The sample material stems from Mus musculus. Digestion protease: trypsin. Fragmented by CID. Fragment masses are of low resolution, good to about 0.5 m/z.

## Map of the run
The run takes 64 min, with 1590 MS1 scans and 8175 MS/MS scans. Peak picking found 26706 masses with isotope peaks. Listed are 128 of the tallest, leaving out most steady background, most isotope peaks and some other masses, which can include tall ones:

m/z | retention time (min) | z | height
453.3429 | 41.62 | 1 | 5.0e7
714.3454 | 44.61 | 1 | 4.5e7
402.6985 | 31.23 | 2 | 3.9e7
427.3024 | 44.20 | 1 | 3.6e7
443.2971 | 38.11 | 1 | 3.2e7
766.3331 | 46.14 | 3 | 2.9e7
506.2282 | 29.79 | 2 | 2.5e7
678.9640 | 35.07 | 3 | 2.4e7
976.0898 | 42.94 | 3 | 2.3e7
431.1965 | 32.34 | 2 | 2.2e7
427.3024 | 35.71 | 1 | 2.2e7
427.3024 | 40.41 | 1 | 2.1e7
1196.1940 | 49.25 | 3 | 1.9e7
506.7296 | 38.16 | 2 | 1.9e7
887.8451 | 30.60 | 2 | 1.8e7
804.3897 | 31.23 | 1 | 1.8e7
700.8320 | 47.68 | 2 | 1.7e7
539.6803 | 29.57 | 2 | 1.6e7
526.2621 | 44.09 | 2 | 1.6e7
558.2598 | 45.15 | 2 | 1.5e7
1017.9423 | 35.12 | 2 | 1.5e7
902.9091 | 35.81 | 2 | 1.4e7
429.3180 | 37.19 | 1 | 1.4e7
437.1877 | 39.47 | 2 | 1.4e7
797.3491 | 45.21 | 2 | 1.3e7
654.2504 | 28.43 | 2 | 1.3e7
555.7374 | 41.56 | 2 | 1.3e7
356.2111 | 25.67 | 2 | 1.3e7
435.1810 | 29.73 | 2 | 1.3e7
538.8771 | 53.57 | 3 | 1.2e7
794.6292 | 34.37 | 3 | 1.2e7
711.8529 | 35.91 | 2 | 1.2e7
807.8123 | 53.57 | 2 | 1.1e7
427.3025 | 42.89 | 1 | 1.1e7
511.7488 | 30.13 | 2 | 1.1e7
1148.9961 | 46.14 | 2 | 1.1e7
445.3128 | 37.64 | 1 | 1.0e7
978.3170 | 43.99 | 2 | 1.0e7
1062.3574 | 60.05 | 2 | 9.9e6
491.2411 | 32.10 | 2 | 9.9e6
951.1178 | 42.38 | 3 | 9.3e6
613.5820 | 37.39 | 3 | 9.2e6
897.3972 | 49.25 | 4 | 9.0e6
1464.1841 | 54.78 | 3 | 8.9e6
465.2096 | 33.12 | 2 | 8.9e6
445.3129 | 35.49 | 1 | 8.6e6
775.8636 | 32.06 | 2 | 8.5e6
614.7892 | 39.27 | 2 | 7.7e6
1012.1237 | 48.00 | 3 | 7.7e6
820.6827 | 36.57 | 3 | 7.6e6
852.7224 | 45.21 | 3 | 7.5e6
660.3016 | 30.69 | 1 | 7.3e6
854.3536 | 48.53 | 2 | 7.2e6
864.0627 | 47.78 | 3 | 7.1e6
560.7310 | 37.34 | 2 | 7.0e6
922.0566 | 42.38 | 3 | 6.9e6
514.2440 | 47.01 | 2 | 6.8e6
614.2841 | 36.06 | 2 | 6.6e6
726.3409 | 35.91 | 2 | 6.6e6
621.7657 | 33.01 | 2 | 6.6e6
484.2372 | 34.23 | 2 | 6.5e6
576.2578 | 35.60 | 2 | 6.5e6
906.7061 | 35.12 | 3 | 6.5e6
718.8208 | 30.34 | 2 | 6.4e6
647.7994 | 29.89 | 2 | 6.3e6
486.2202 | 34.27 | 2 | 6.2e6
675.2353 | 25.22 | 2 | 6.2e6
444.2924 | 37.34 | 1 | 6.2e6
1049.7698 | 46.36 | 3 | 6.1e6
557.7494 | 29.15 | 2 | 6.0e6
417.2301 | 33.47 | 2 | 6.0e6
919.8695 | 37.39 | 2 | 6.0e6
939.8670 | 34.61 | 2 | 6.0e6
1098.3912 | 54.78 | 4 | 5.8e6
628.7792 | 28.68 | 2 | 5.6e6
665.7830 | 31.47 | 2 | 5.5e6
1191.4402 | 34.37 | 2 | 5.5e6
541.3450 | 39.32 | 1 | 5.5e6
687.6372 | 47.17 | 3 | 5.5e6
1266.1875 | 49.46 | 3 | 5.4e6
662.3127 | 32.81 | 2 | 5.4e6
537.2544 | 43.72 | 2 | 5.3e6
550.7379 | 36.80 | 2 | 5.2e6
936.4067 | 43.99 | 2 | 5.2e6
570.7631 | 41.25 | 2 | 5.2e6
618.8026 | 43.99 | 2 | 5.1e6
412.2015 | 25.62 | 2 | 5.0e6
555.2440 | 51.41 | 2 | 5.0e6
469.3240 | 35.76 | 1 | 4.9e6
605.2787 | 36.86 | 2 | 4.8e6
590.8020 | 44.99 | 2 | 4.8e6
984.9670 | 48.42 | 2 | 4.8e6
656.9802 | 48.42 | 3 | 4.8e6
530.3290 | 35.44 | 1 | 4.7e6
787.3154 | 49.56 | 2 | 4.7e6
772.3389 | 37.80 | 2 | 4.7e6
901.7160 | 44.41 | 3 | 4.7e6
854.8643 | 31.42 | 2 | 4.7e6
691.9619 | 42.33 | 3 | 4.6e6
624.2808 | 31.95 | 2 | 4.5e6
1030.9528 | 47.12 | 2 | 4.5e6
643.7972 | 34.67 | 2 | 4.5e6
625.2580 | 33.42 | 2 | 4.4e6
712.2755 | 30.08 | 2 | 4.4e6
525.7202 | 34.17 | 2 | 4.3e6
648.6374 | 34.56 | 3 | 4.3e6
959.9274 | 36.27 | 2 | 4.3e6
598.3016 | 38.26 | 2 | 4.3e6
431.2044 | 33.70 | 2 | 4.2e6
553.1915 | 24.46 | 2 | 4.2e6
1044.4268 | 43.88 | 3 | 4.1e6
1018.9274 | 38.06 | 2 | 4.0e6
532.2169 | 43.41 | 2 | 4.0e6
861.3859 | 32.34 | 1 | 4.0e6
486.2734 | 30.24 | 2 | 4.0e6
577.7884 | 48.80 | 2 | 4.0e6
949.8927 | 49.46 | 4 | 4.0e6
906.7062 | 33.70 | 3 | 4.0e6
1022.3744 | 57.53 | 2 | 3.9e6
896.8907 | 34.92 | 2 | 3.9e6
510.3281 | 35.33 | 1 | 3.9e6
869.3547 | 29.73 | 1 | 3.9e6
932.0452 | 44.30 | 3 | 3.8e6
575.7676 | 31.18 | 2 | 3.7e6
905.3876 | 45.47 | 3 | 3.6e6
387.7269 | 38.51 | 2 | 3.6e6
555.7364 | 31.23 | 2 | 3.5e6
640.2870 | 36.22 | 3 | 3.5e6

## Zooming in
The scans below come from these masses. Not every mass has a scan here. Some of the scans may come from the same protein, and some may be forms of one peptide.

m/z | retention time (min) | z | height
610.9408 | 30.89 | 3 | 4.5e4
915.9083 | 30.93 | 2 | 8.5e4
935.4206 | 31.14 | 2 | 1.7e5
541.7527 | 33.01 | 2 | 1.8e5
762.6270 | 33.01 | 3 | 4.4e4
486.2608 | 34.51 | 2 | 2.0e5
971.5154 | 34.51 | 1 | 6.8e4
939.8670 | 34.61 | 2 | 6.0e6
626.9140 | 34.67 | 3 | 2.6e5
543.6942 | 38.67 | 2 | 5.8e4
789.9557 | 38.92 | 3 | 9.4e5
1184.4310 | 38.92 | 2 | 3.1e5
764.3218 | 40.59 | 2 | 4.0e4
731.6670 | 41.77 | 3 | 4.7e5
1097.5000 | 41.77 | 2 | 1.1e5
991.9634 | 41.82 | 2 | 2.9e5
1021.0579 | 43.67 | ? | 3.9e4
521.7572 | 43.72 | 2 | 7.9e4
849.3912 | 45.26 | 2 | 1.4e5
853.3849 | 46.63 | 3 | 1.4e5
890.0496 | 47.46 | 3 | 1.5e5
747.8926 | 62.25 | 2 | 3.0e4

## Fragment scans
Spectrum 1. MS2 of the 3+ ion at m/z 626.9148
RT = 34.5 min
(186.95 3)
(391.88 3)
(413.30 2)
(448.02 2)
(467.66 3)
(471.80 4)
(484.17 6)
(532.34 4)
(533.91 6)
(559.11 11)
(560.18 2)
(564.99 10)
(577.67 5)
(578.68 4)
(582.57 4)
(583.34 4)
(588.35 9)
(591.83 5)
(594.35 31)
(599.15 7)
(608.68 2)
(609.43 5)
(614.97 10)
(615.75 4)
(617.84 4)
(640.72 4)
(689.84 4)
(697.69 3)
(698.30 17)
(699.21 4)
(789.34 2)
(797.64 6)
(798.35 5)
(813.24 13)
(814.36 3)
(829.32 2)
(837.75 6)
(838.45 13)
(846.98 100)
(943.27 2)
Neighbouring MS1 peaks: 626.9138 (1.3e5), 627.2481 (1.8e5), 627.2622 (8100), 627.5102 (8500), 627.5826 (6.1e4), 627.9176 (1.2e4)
ID: SVPTVDS[+79.9663]GNEDDDSSFK (0.95)
From: Eukaryotic translation initiation factor 5B (Eif5b, Q05D44)
Assignments: b2 186.95; y8 2+ 471.80; b5 484.17; parent-H3PO4 3+ 594.35; b6 599.15; y11 2+ 640.72; y6 or y12 2+ 698.30; y7 813.24; y7 isotope 814.36; y15 2+ 846.98

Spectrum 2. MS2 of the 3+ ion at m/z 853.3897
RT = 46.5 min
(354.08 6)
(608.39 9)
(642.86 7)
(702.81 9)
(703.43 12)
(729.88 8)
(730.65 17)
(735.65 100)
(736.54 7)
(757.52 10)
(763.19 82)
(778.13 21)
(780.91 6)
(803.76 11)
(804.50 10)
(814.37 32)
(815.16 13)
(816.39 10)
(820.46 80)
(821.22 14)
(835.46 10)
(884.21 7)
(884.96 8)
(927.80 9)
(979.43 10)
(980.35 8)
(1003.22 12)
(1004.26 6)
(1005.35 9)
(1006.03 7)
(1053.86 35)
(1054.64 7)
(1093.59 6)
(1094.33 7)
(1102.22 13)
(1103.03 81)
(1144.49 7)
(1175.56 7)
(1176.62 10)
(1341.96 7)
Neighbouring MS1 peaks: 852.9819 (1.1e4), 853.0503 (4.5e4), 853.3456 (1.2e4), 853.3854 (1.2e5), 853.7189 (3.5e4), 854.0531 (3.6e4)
ID: no reliable match

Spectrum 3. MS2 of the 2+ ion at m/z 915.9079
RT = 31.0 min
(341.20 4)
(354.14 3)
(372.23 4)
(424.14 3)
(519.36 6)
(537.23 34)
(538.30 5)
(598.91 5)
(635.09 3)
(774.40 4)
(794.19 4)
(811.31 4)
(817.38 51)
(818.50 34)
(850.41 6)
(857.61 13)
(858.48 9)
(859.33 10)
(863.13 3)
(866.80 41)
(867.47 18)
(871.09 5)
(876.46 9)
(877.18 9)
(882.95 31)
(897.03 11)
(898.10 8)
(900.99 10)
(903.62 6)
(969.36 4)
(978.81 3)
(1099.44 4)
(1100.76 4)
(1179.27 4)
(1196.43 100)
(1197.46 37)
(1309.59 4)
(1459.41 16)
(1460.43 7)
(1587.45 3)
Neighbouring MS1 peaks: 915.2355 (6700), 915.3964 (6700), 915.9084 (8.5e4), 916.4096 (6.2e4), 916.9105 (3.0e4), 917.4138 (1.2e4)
ID: LPENT[+79.9663]PPC[+57.0215]QQVDQPK (0.90)
From: mRNA cap guanine-N(7) methyltransferase (Rnmt, Q9D0L8)
Assignments: y3-H2O 354.14; y3 372.23; b5-H3PO4 537.23; b5-H3PO4 isotope 538.30; y10 2+ 598.91; b5 635.09; b7-H2O 811.31; y14-H2O 2+ 850.41; y14 2+ 859.33; parent-H3PO4 2+ 866.80; y10 1196.43; y10 isotope 1197.46; b12 1459.41; b12 isotope 1460.43; b13 1587.45

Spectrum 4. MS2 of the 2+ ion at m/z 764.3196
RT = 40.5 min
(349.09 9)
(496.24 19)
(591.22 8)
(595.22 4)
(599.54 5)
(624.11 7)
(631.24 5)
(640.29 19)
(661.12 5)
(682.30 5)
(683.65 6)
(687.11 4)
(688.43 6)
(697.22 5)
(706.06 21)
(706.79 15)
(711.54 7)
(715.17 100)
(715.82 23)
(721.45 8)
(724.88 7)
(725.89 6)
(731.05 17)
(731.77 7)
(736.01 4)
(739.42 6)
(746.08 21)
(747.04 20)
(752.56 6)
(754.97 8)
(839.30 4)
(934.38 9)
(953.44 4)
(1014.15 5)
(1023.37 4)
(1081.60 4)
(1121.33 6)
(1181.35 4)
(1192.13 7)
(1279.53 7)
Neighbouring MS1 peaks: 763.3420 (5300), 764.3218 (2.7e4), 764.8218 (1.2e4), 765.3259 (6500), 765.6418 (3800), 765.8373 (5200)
ID: TFSAGS[+79.9663]QSSVFSDK (0.65); alternatively TFSAGSQS[+79.9663]SVFSDK (0.25); alternatively TFS[+79.9663]AGSQSSVFSDK (0.05)
From: Tyrosine-protein phosphatase non-receptor type (Ptpn21, G5E8J4)
Assignments for the leading candidate: y3 349.09; y4 496.24; y12-H3PO4 2+ 591.22; y5 595.22; b6 631.24; y12 2+ 640.29; b7-H3PO4 661.12; y6 682.30; parent-H3PO4 2+ 715.17; b10-H3PO4 934.38; y10-H3PO4 1023.37; b11-H3PO4 1081.60; y10 1121.33; y12-H3PO4 1181.35; y12 1279.53

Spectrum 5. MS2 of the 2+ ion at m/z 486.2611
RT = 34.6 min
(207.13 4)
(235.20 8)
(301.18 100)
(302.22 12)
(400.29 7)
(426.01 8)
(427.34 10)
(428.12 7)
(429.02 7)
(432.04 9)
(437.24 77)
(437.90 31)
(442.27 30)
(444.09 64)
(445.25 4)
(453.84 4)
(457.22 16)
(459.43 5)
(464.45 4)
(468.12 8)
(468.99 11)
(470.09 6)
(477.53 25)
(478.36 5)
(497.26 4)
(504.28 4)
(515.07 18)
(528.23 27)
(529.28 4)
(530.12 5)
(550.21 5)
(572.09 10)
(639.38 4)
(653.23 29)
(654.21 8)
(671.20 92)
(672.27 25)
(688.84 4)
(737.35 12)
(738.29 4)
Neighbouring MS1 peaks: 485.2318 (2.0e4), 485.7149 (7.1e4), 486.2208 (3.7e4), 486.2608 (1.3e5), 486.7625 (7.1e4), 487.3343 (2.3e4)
ID: AVSSVAGVPNA (0.90)
From: Polyadenylate-binding protein (Pabpc6, Q9D4E6)
Assignments: y3 301.18; y4 400.29; b5-H2O 426.01; b5 444.09; b5 isotope 445.25; y5 457.22; b6-H2O 497.26; b6 515.07; y6 528.23; y6 isotope 529.28; b7 572.09; b8-H2O 653.23; b8-H2O isotope 654.21; b8 671.20; b8 isotope 672.27

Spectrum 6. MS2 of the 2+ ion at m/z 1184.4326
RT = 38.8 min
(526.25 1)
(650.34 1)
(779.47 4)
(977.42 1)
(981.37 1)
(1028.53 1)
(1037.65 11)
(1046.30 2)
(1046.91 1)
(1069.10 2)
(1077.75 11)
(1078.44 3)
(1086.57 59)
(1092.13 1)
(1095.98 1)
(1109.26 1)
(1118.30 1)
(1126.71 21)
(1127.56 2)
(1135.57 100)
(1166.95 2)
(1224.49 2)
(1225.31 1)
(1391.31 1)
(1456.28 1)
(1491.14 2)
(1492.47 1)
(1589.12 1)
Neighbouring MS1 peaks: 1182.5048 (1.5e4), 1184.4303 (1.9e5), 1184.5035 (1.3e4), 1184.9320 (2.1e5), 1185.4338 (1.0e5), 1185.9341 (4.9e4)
ID: SRVNS[+79.9663]S[+79.9663]GES[+79.9663]GGESDEFLQSR (0.45); alternatively S[+79.9663]RVNSS[+79.9663]GES[+79.9663]GGESDEFLQSR (0.30); alternatively S[+79.9663]RVNS[+79.9663]SGES[+79.9663]GGESDEFLQSR (0.10)
From: Eukaryotic translation initiation factor 5B (Eif5b, Q05D44)
Assignments for the leading candidate: b5-H3PO4 526.25; y5 650.34; y6 779.47; b9-H3PO4 1046.30; parent-H3PO4 2+ 1135.57; y11 1224.49; y11 isotope 1225.31; b14-H3PO4 1491.14

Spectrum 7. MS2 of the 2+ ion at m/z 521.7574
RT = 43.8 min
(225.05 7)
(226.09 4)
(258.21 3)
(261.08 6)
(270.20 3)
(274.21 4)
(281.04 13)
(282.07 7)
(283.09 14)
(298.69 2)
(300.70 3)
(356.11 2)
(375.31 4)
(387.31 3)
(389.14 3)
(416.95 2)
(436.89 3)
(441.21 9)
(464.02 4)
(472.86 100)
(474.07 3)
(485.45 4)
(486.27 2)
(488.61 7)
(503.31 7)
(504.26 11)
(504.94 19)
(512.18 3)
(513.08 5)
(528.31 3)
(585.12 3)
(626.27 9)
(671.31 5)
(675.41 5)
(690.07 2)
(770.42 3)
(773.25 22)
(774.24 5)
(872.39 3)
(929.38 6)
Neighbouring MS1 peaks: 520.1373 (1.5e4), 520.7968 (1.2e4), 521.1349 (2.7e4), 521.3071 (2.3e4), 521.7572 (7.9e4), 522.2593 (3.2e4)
ID: IGVFNAS[+79.9663]VR (0.99)
From: Ras-related protein Rab-23 (Rab23, Q9D4I9)
Assignments: b3 270.20; y2 274.21; y6 2+ 387.31; y3 441.21; parent-H3PO4 2+ 472.86; a5 503.31; y4 512.18; y5-H3PO4 528.31; y5 626.27; b7-H3PO4 671.31; y6-H3PO4 675.41; b8-H3PO4 770.42; y6 773.25; y6 isotope 774.24; y7 872.39; y8 929.38

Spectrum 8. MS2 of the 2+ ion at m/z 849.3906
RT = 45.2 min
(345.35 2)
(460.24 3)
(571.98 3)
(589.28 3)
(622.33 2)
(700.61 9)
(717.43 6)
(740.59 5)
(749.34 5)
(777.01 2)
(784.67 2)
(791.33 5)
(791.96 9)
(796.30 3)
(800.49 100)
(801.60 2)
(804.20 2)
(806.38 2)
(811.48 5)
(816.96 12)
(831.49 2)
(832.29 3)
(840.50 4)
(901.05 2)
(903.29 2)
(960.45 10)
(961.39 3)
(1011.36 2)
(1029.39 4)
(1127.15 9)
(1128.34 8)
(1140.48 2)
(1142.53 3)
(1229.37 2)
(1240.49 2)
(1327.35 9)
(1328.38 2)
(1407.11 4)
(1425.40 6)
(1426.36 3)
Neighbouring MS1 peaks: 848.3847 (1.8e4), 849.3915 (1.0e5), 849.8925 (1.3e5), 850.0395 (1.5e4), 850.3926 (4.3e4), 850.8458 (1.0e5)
ID: SLGLSLS[+79.9663]GGEQEDAVR (0.99)
From: N-acetyl-D-glucosamine kinase (Nagk, Q9QZ08)
Assignments: y3 345.35; y4 460.24; y11-H3PO4 2+ 571.98; y5 589.28; y14-H3PO4 2+ 700.61; y6 717.43; y14 2+ 749.34; parent-H3PO4 2+ 800.49; parent-H2O 2+ 840.50; y9 960.45; y9 isotope 961.39; b11-H3PO4 1011.36; y10-H3PO4 1029.39; y10 1127.15; y10 isotope 1128.34; b12-H3PO4 1140.48; y11-H3PO4 1142.53; y12-H3PO4 1229.37; y11 1240.49; y12 1327.35; y12 isotope 1328.38

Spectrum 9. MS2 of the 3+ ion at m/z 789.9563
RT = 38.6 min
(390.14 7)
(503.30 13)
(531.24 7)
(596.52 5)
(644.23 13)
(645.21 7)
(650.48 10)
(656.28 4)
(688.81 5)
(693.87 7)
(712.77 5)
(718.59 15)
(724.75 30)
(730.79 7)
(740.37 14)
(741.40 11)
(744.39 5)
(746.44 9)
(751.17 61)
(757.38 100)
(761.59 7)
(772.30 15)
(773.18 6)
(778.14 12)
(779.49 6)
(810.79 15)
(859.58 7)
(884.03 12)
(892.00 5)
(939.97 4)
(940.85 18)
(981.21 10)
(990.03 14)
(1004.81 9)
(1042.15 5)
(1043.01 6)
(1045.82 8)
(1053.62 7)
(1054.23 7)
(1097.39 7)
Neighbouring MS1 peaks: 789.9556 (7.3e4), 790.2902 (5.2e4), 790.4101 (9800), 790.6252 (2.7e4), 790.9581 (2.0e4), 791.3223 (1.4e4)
ID: S[+79.9663]RVNS[+79.9663]S[+79.9663]GESGGESDEFLQSR (0.30); alternatively SRVNS[+79.9663]S[+79.9663]GES[+79.9663]GGESDEFLQSR (0.15); alternatively S[+79.9663]RVNS[+79.9663]SGES[+79.9663]GGESDEFLQSR (0.15); alternatively S[+79.9663]RVNSS[+79.9663]GES[+79.9663]GGESDEFLQSR (0.15)
From: Eukaryotic translation initiation factor 5B (Eif5b, Q05D44), if the peptide is right
Assignments for the leading candidate: y3 390.14; y4 503.30; y5 650.48; y12 2+ 656.28; b13-H3PO4 2+ 688.81; y14-H2O 2+ 740.37; b14-H3PO4 2+ 746.44; parent-H3PO4 3+ 757.38; y6 779.49; b15-H3PO4 2+ 810.79; b17-H3PO4 2+ 940.85; b17 2+ 990.03; b18-H3PO4 2+ 1004.81; b19 2+ 1097.39

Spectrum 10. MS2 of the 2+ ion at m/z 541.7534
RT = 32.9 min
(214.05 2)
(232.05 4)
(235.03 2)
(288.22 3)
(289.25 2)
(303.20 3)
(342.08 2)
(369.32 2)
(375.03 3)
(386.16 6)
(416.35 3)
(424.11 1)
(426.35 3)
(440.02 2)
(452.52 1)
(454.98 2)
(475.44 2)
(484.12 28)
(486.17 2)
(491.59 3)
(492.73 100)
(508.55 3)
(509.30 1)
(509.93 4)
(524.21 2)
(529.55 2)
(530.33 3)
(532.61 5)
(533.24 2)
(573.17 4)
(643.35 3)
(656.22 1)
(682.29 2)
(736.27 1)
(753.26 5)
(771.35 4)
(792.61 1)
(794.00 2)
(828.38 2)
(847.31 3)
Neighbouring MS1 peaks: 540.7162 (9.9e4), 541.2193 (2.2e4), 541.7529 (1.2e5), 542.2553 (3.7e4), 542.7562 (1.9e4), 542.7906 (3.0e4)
ID: S[+79.9663]SGQLNLAGR (0.80); alternatively SS[+79.9663]GQLNLAGR (0.20)
From: Leucine-rich repeat-containing protein 40 (Lrrc40, Q9CRC8)
Assignments for the leading candidate: b3-H3PO4 214.05; y2 232.05; y3 303.20; b4-H3PO4 342.08; y4 416.35; parent-H3PO4 2+ 492.73; y5 530.33; y6 643.35; b7-H3PO4 682.29; b8-H3PO4 753.26; y7 771.35

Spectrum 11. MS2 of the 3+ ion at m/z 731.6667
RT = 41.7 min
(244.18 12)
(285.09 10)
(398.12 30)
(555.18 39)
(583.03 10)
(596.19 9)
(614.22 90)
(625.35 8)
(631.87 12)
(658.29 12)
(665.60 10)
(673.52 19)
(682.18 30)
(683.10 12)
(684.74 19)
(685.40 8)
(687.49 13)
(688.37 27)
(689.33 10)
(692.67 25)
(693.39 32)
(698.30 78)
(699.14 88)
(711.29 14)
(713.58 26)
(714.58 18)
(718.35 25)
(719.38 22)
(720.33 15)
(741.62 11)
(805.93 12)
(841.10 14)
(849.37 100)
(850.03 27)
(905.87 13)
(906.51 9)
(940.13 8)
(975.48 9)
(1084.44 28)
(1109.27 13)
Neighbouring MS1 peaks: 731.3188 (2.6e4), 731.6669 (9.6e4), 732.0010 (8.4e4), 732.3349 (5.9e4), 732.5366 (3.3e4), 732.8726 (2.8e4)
ID: S[+79.9663]NTISKPYIS[+79.9663]NTLPSDAPK (0.40); alternatively S[+79.9663]NTISKPYISNT[+79.9663]LPSDAPK (0.30); alternatively SNT[+79.9663]ISKPYISNT[+79.9663]LPSDAPK (0.10); alternatively SNT[+79.9663]ISKPYIS[+79.9663]NTLPSDAPK (0.10)
From: Cordon-bleu protein-like 1 (Cobll1, Q3UMF0)
Assignments for the leading candidate: y2 244.18; b3-H3PO4 285.09; b4-H3PO4 398.12; y10 2+ 555.18; b5 583.03; y6-H2O 596.19; y6 614.22; y12 2+ 693.39; parent-H3PO4 3+ 699.14; b6 711.29; b13-H3PO4 2+ or y13 2+ 741.62; y14 2+ 805.93; y15 2+ 849.37; y16 2+ 905.87; b16 2+ 940.13; b17 2+ 975.48; b9 1084.44; y10 1109.27

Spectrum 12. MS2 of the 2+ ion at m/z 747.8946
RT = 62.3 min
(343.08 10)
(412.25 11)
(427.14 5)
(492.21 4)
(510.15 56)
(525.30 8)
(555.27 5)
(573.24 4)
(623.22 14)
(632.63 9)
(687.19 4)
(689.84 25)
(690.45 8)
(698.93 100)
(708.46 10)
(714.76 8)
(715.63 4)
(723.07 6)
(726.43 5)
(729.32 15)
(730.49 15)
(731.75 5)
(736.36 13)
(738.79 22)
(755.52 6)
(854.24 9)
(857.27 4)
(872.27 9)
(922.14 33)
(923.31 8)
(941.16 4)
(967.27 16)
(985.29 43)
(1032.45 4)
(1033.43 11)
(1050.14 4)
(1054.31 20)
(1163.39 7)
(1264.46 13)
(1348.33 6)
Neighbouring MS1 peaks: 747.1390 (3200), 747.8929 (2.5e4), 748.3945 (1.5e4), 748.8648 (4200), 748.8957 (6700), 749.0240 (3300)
ID: VMTLQWLIS[+79.9663]PVK (0.99)
From: Holliday junction recognition protein (Hjurp, Q6PG16)
Assignments: y3 343.08; y4-H3PO4 412.25; b4-H2O 427.14; y4-H2O 492.21; y4 510.15; y5-H3PO4 525.30; b5-H2O 555.27; b5 573.24; y5 623.22; y10 2+ 632.63; parent-H3PO4 2+ 698.93; y6 736.36; parent-H2O 2+ 738.79; b7-H2O 854.24; b7 872.27; y7 922.14; y7 isotope 923.31; b8-H2O 967.27; b8 985.29; y8-H2O 1032.45; y8-NH3 1033.43; b9-H3PO4 1054.31; y9 1163.39; y10 1264.46; b11 1348.33

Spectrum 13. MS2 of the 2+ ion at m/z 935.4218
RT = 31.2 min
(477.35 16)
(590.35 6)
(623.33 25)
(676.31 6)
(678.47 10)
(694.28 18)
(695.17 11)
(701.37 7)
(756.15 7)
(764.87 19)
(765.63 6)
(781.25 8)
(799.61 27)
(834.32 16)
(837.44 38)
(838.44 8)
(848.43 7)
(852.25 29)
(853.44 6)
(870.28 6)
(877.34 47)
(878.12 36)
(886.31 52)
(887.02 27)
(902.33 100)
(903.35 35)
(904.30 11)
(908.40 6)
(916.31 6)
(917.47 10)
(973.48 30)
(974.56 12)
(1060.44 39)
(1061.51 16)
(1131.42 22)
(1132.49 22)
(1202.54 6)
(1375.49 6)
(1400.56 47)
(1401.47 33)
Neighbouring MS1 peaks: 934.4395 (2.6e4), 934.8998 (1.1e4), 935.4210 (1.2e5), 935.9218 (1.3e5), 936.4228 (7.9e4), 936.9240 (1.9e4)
ID: S[+79.9663]SSQPTAASAPQSLSSQR (0.60); alternatively SSS[+79.9663]QPTAASAPQSLSSQR (0.20); alternatively SS[+79.9663]SQPTAASAPQSLSSQR (0.15)
From: DNA-dependent metalloprotease SPRTN (Sprtn, G3X912)
Assignments for the leading candidate: y5 590.35; y15 2+ 764.87; y17 2+ 852.25; b10-H3PO4 870.28; parent-H3PO4 2+ 886.31; y8 902.33; y8 isotope 903.35; y9 973.48; y9 isotope 974.56; y10 1060.44; y10 isotope 1061.51; y11 1131.42; y12 1202.54; b14-H2O 1375.49; y14 1400.56; y14 isotope 1401.47

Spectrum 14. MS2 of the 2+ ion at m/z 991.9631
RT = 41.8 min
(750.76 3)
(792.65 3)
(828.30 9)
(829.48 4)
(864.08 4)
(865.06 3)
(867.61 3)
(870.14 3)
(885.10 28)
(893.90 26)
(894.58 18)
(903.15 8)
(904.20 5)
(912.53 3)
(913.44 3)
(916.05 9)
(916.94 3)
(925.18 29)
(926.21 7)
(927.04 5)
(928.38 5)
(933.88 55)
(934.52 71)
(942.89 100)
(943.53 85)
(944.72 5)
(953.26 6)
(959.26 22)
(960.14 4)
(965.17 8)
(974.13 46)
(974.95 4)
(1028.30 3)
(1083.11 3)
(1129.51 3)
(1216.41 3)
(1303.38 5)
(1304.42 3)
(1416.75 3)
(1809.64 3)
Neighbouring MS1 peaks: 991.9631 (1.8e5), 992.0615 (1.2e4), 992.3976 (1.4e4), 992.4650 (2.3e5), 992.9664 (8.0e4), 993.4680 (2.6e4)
ID: TGS[+79.9663]LQLSSTSIGTSS[+79.9663]LKR (0.30); alternatively TGS[+79.9663]LQLSSTSIGTS[+79.9663]SLKR (0.30); alternatively TGS[+79.9663]LQLSSTSIGT[+79.9663]SSLKR (0.10); alternatively T[+79.9663]GSLQLSSTSIGTSS[+79.9663]LKR (0.10)
From: Cordon-bleu protein-like 1 (Cobll1, Q3UMF0), if the peptide is right
Assignments for the leading candidate: y7 828.30; y16-H3PO4 2+ 864.08; parent-H3PO4 2+ 942.89; y10 1129.51; y11 1216.41; y13 1416.75

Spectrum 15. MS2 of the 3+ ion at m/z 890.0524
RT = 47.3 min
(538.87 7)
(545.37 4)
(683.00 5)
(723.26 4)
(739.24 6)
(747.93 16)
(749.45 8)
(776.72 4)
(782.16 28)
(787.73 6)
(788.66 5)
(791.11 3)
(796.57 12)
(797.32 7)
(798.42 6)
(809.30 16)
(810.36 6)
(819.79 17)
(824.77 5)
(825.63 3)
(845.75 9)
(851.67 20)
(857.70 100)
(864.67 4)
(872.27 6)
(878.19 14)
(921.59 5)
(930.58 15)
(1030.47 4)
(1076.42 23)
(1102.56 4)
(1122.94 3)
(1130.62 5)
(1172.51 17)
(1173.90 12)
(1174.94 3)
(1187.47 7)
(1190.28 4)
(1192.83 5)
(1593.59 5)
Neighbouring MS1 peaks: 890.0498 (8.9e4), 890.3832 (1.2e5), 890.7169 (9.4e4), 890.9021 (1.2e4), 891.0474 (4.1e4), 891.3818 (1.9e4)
ID: S[+79.9663]PGSGSQSSGWHEVEPGLPS[+79.9663]PSTLK (0.70); alternatively SPGS[+79.9663]GSQSSGWHEVEPGLPS[+79.9663]PSTLK (0.05)
From: Nuclear factor 1 A-type (Nfia, Q02780), if the peptide is right
Assignments for the leading candidate: y10 2+ 538.87; y5 545.37; b14-H2O 2+ 723.26; b15-H3PO4 2+ 747.93; b16-H3PO4 2+ or b15 2+ 796.57; y7 809.30; y7 isotope 810.36; b17-H3PO4 2+ 824.77; b16 2+ 845.75; parent-H3PO4 3+ 857.70; b18-H2O 2+ 921.59; b18 2+ 930.58; y10 1076.42; y21 2+ 1130.62; y22 2+ 1173.90; y11-H2O 1187.47

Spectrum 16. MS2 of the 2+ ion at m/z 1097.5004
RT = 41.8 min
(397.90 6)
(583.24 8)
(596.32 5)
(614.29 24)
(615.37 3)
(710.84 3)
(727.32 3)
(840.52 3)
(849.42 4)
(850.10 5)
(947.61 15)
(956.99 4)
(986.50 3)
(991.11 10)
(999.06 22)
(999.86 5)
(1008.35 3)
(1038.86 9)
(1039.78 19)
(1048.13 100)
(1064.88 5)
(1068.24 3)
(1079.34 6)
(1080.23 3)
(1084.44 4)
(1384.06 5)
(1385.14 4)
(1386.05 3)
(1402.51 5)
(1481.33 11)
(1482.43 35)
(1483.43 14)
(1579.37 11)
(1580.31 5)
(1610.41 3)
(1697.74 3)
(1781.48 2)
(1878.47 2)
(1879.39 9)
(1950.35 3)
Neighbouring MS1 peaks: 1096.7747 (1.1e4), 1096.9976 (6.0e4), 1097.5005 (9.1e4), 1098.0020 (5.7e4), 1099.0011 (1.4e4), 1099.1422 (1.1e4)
ID: SNT[+79.9663]ISKPYIS[+79.9663]NTLPSDAPK with an M+1 precursor (0.30); alternatively S[+79.9663]NTISKPYIS[+79.9663]NTLPSDAPK with an M+1 precursor (0.30); alternatively SNT[+79.9663]ISKPYISNT[+79.9663]LPSDAPK with an M+1 precursor (0.10); alternatively S[+79.9663]NTISKPYISNT[+79.9663]LPSDAPK with an M+1 precursor (0.10)
From: Cordon-bleu protein-like 1 (Cobll1, Q3UMF0), if the peptide is right
Assignments for the leading candidate: b4-H3PO4 397.90; b5 583.24; y6-H2O 596.32; y6 614.29; y6 isotope 615.37; y7 727.32; y15-H2O 2+ 840.52; y15 2+ 849.42; y17-H3PO4 2+ 947.61; b9-H3PO4 986.50; parent-H3PO4 2+ 1048.13; b9 1084.44; y13 1482.43; y13 isotope 1483.43; b13 1579.37; b13 isotope 1580.31; y15 1697.74

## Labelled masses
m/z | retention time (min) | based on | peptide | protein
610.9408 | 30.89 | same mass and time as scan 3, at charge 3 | LPENT[+79.9663]PPC[+57.0215]QQVDQPK | Rnmt
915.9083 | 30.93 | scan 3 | LPENT[+79.9663]PPC[+57.0215]QQVDQPK | Rnmt
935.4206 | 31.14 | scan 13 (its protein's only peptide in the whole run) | S[+79.9663]SSQPTAASAPQSLSSQR (site uncertain) | Sprtn (rests on one peptide)
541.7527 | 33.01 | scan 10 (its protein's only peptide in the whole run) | S[+79.9663]SGQLNLAGR (site uncertain) | Lrrc40 (rests on one peptide)
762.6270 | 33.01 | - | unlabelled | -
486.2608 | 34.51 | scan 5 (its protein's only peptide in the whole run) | AVSSVAGVPNA | Pabpc6 (rests on one peptide)
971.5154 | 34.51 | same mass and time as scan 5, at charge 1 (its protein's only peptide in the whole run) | AVSSVAGVPNA | Pabpc6 (rests on one peptide)
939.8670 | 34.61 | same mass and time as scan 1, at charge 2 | SVPTVDS[+79.9663]GNEDDDSSFK | Eif5b
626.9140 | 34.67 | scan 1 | SVPTVDS[+79.9663]GNEDDDSSFK | Eif5b
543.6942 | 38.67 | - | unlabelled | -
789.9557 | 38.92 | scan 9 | S[+79.9663]RVNS[+79.9663]S[+79.9663]GESGGESDEFLQSR (only a guess) | Eif5b, if the peptide is right
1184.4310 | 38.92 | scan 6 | SRVNS[+79.9663]S[+79.9663]GES[+79.9663]GGESDEFLQSR (site uncertain) | Eif5b
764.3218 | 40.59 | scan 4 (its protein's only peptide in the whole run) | TFSAGS[+79.9663]QSSVFSDK (site uncertain) | Ptpn21 (rests on one peptide)
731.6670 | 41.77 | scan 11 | S[+79.9663]NTISKPYIS[+79.9663]NTLPSDAPK (site uncertain) | Cobll1
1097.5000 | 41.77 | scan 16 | SNT[+79.9663]ISKPYIS[+79.9663]NTLPSDAPK with an M+1 precursor (only a guess) | Cobll1, if the peptide is right
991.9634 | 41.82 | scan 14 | TGS[+79.9663]LQLSSTSIGTSS[+79.9663]LKR (only a guess) | Cobll1, if the peptide is right
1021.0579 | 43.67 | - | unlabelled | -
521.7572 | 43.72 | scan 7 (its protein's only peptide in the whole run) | IGVFNAS[+79.9663]VR | Rab23 (rests on one peptide)
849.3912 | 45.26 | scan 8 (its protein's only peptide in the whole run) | SLGLSLS[+79.9663]GGEQEDAVR | Nagk (rests on one peptide)
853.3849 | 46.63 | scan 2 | unlabelled | -
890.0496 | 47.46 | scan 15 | S[+79.9663]PGSGSQSSGWHEVEPGLPS[+79.9663]PSTLK (uncertain) | Nfia, if the peptide is right
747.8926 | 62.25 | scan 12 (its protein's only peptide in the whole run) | VMTLQWLIS[+79.9663]PVK | Hjurp (rests on one peptide)

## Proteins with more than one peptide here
- Scans 1 and 6: 2 peptides of Eukaryotic translation initiation factor 5B (Eif5b, Q05D44). These scans cover residues 179-198 and 209-225 of its 1216 residues. Scan 9 may belong here too.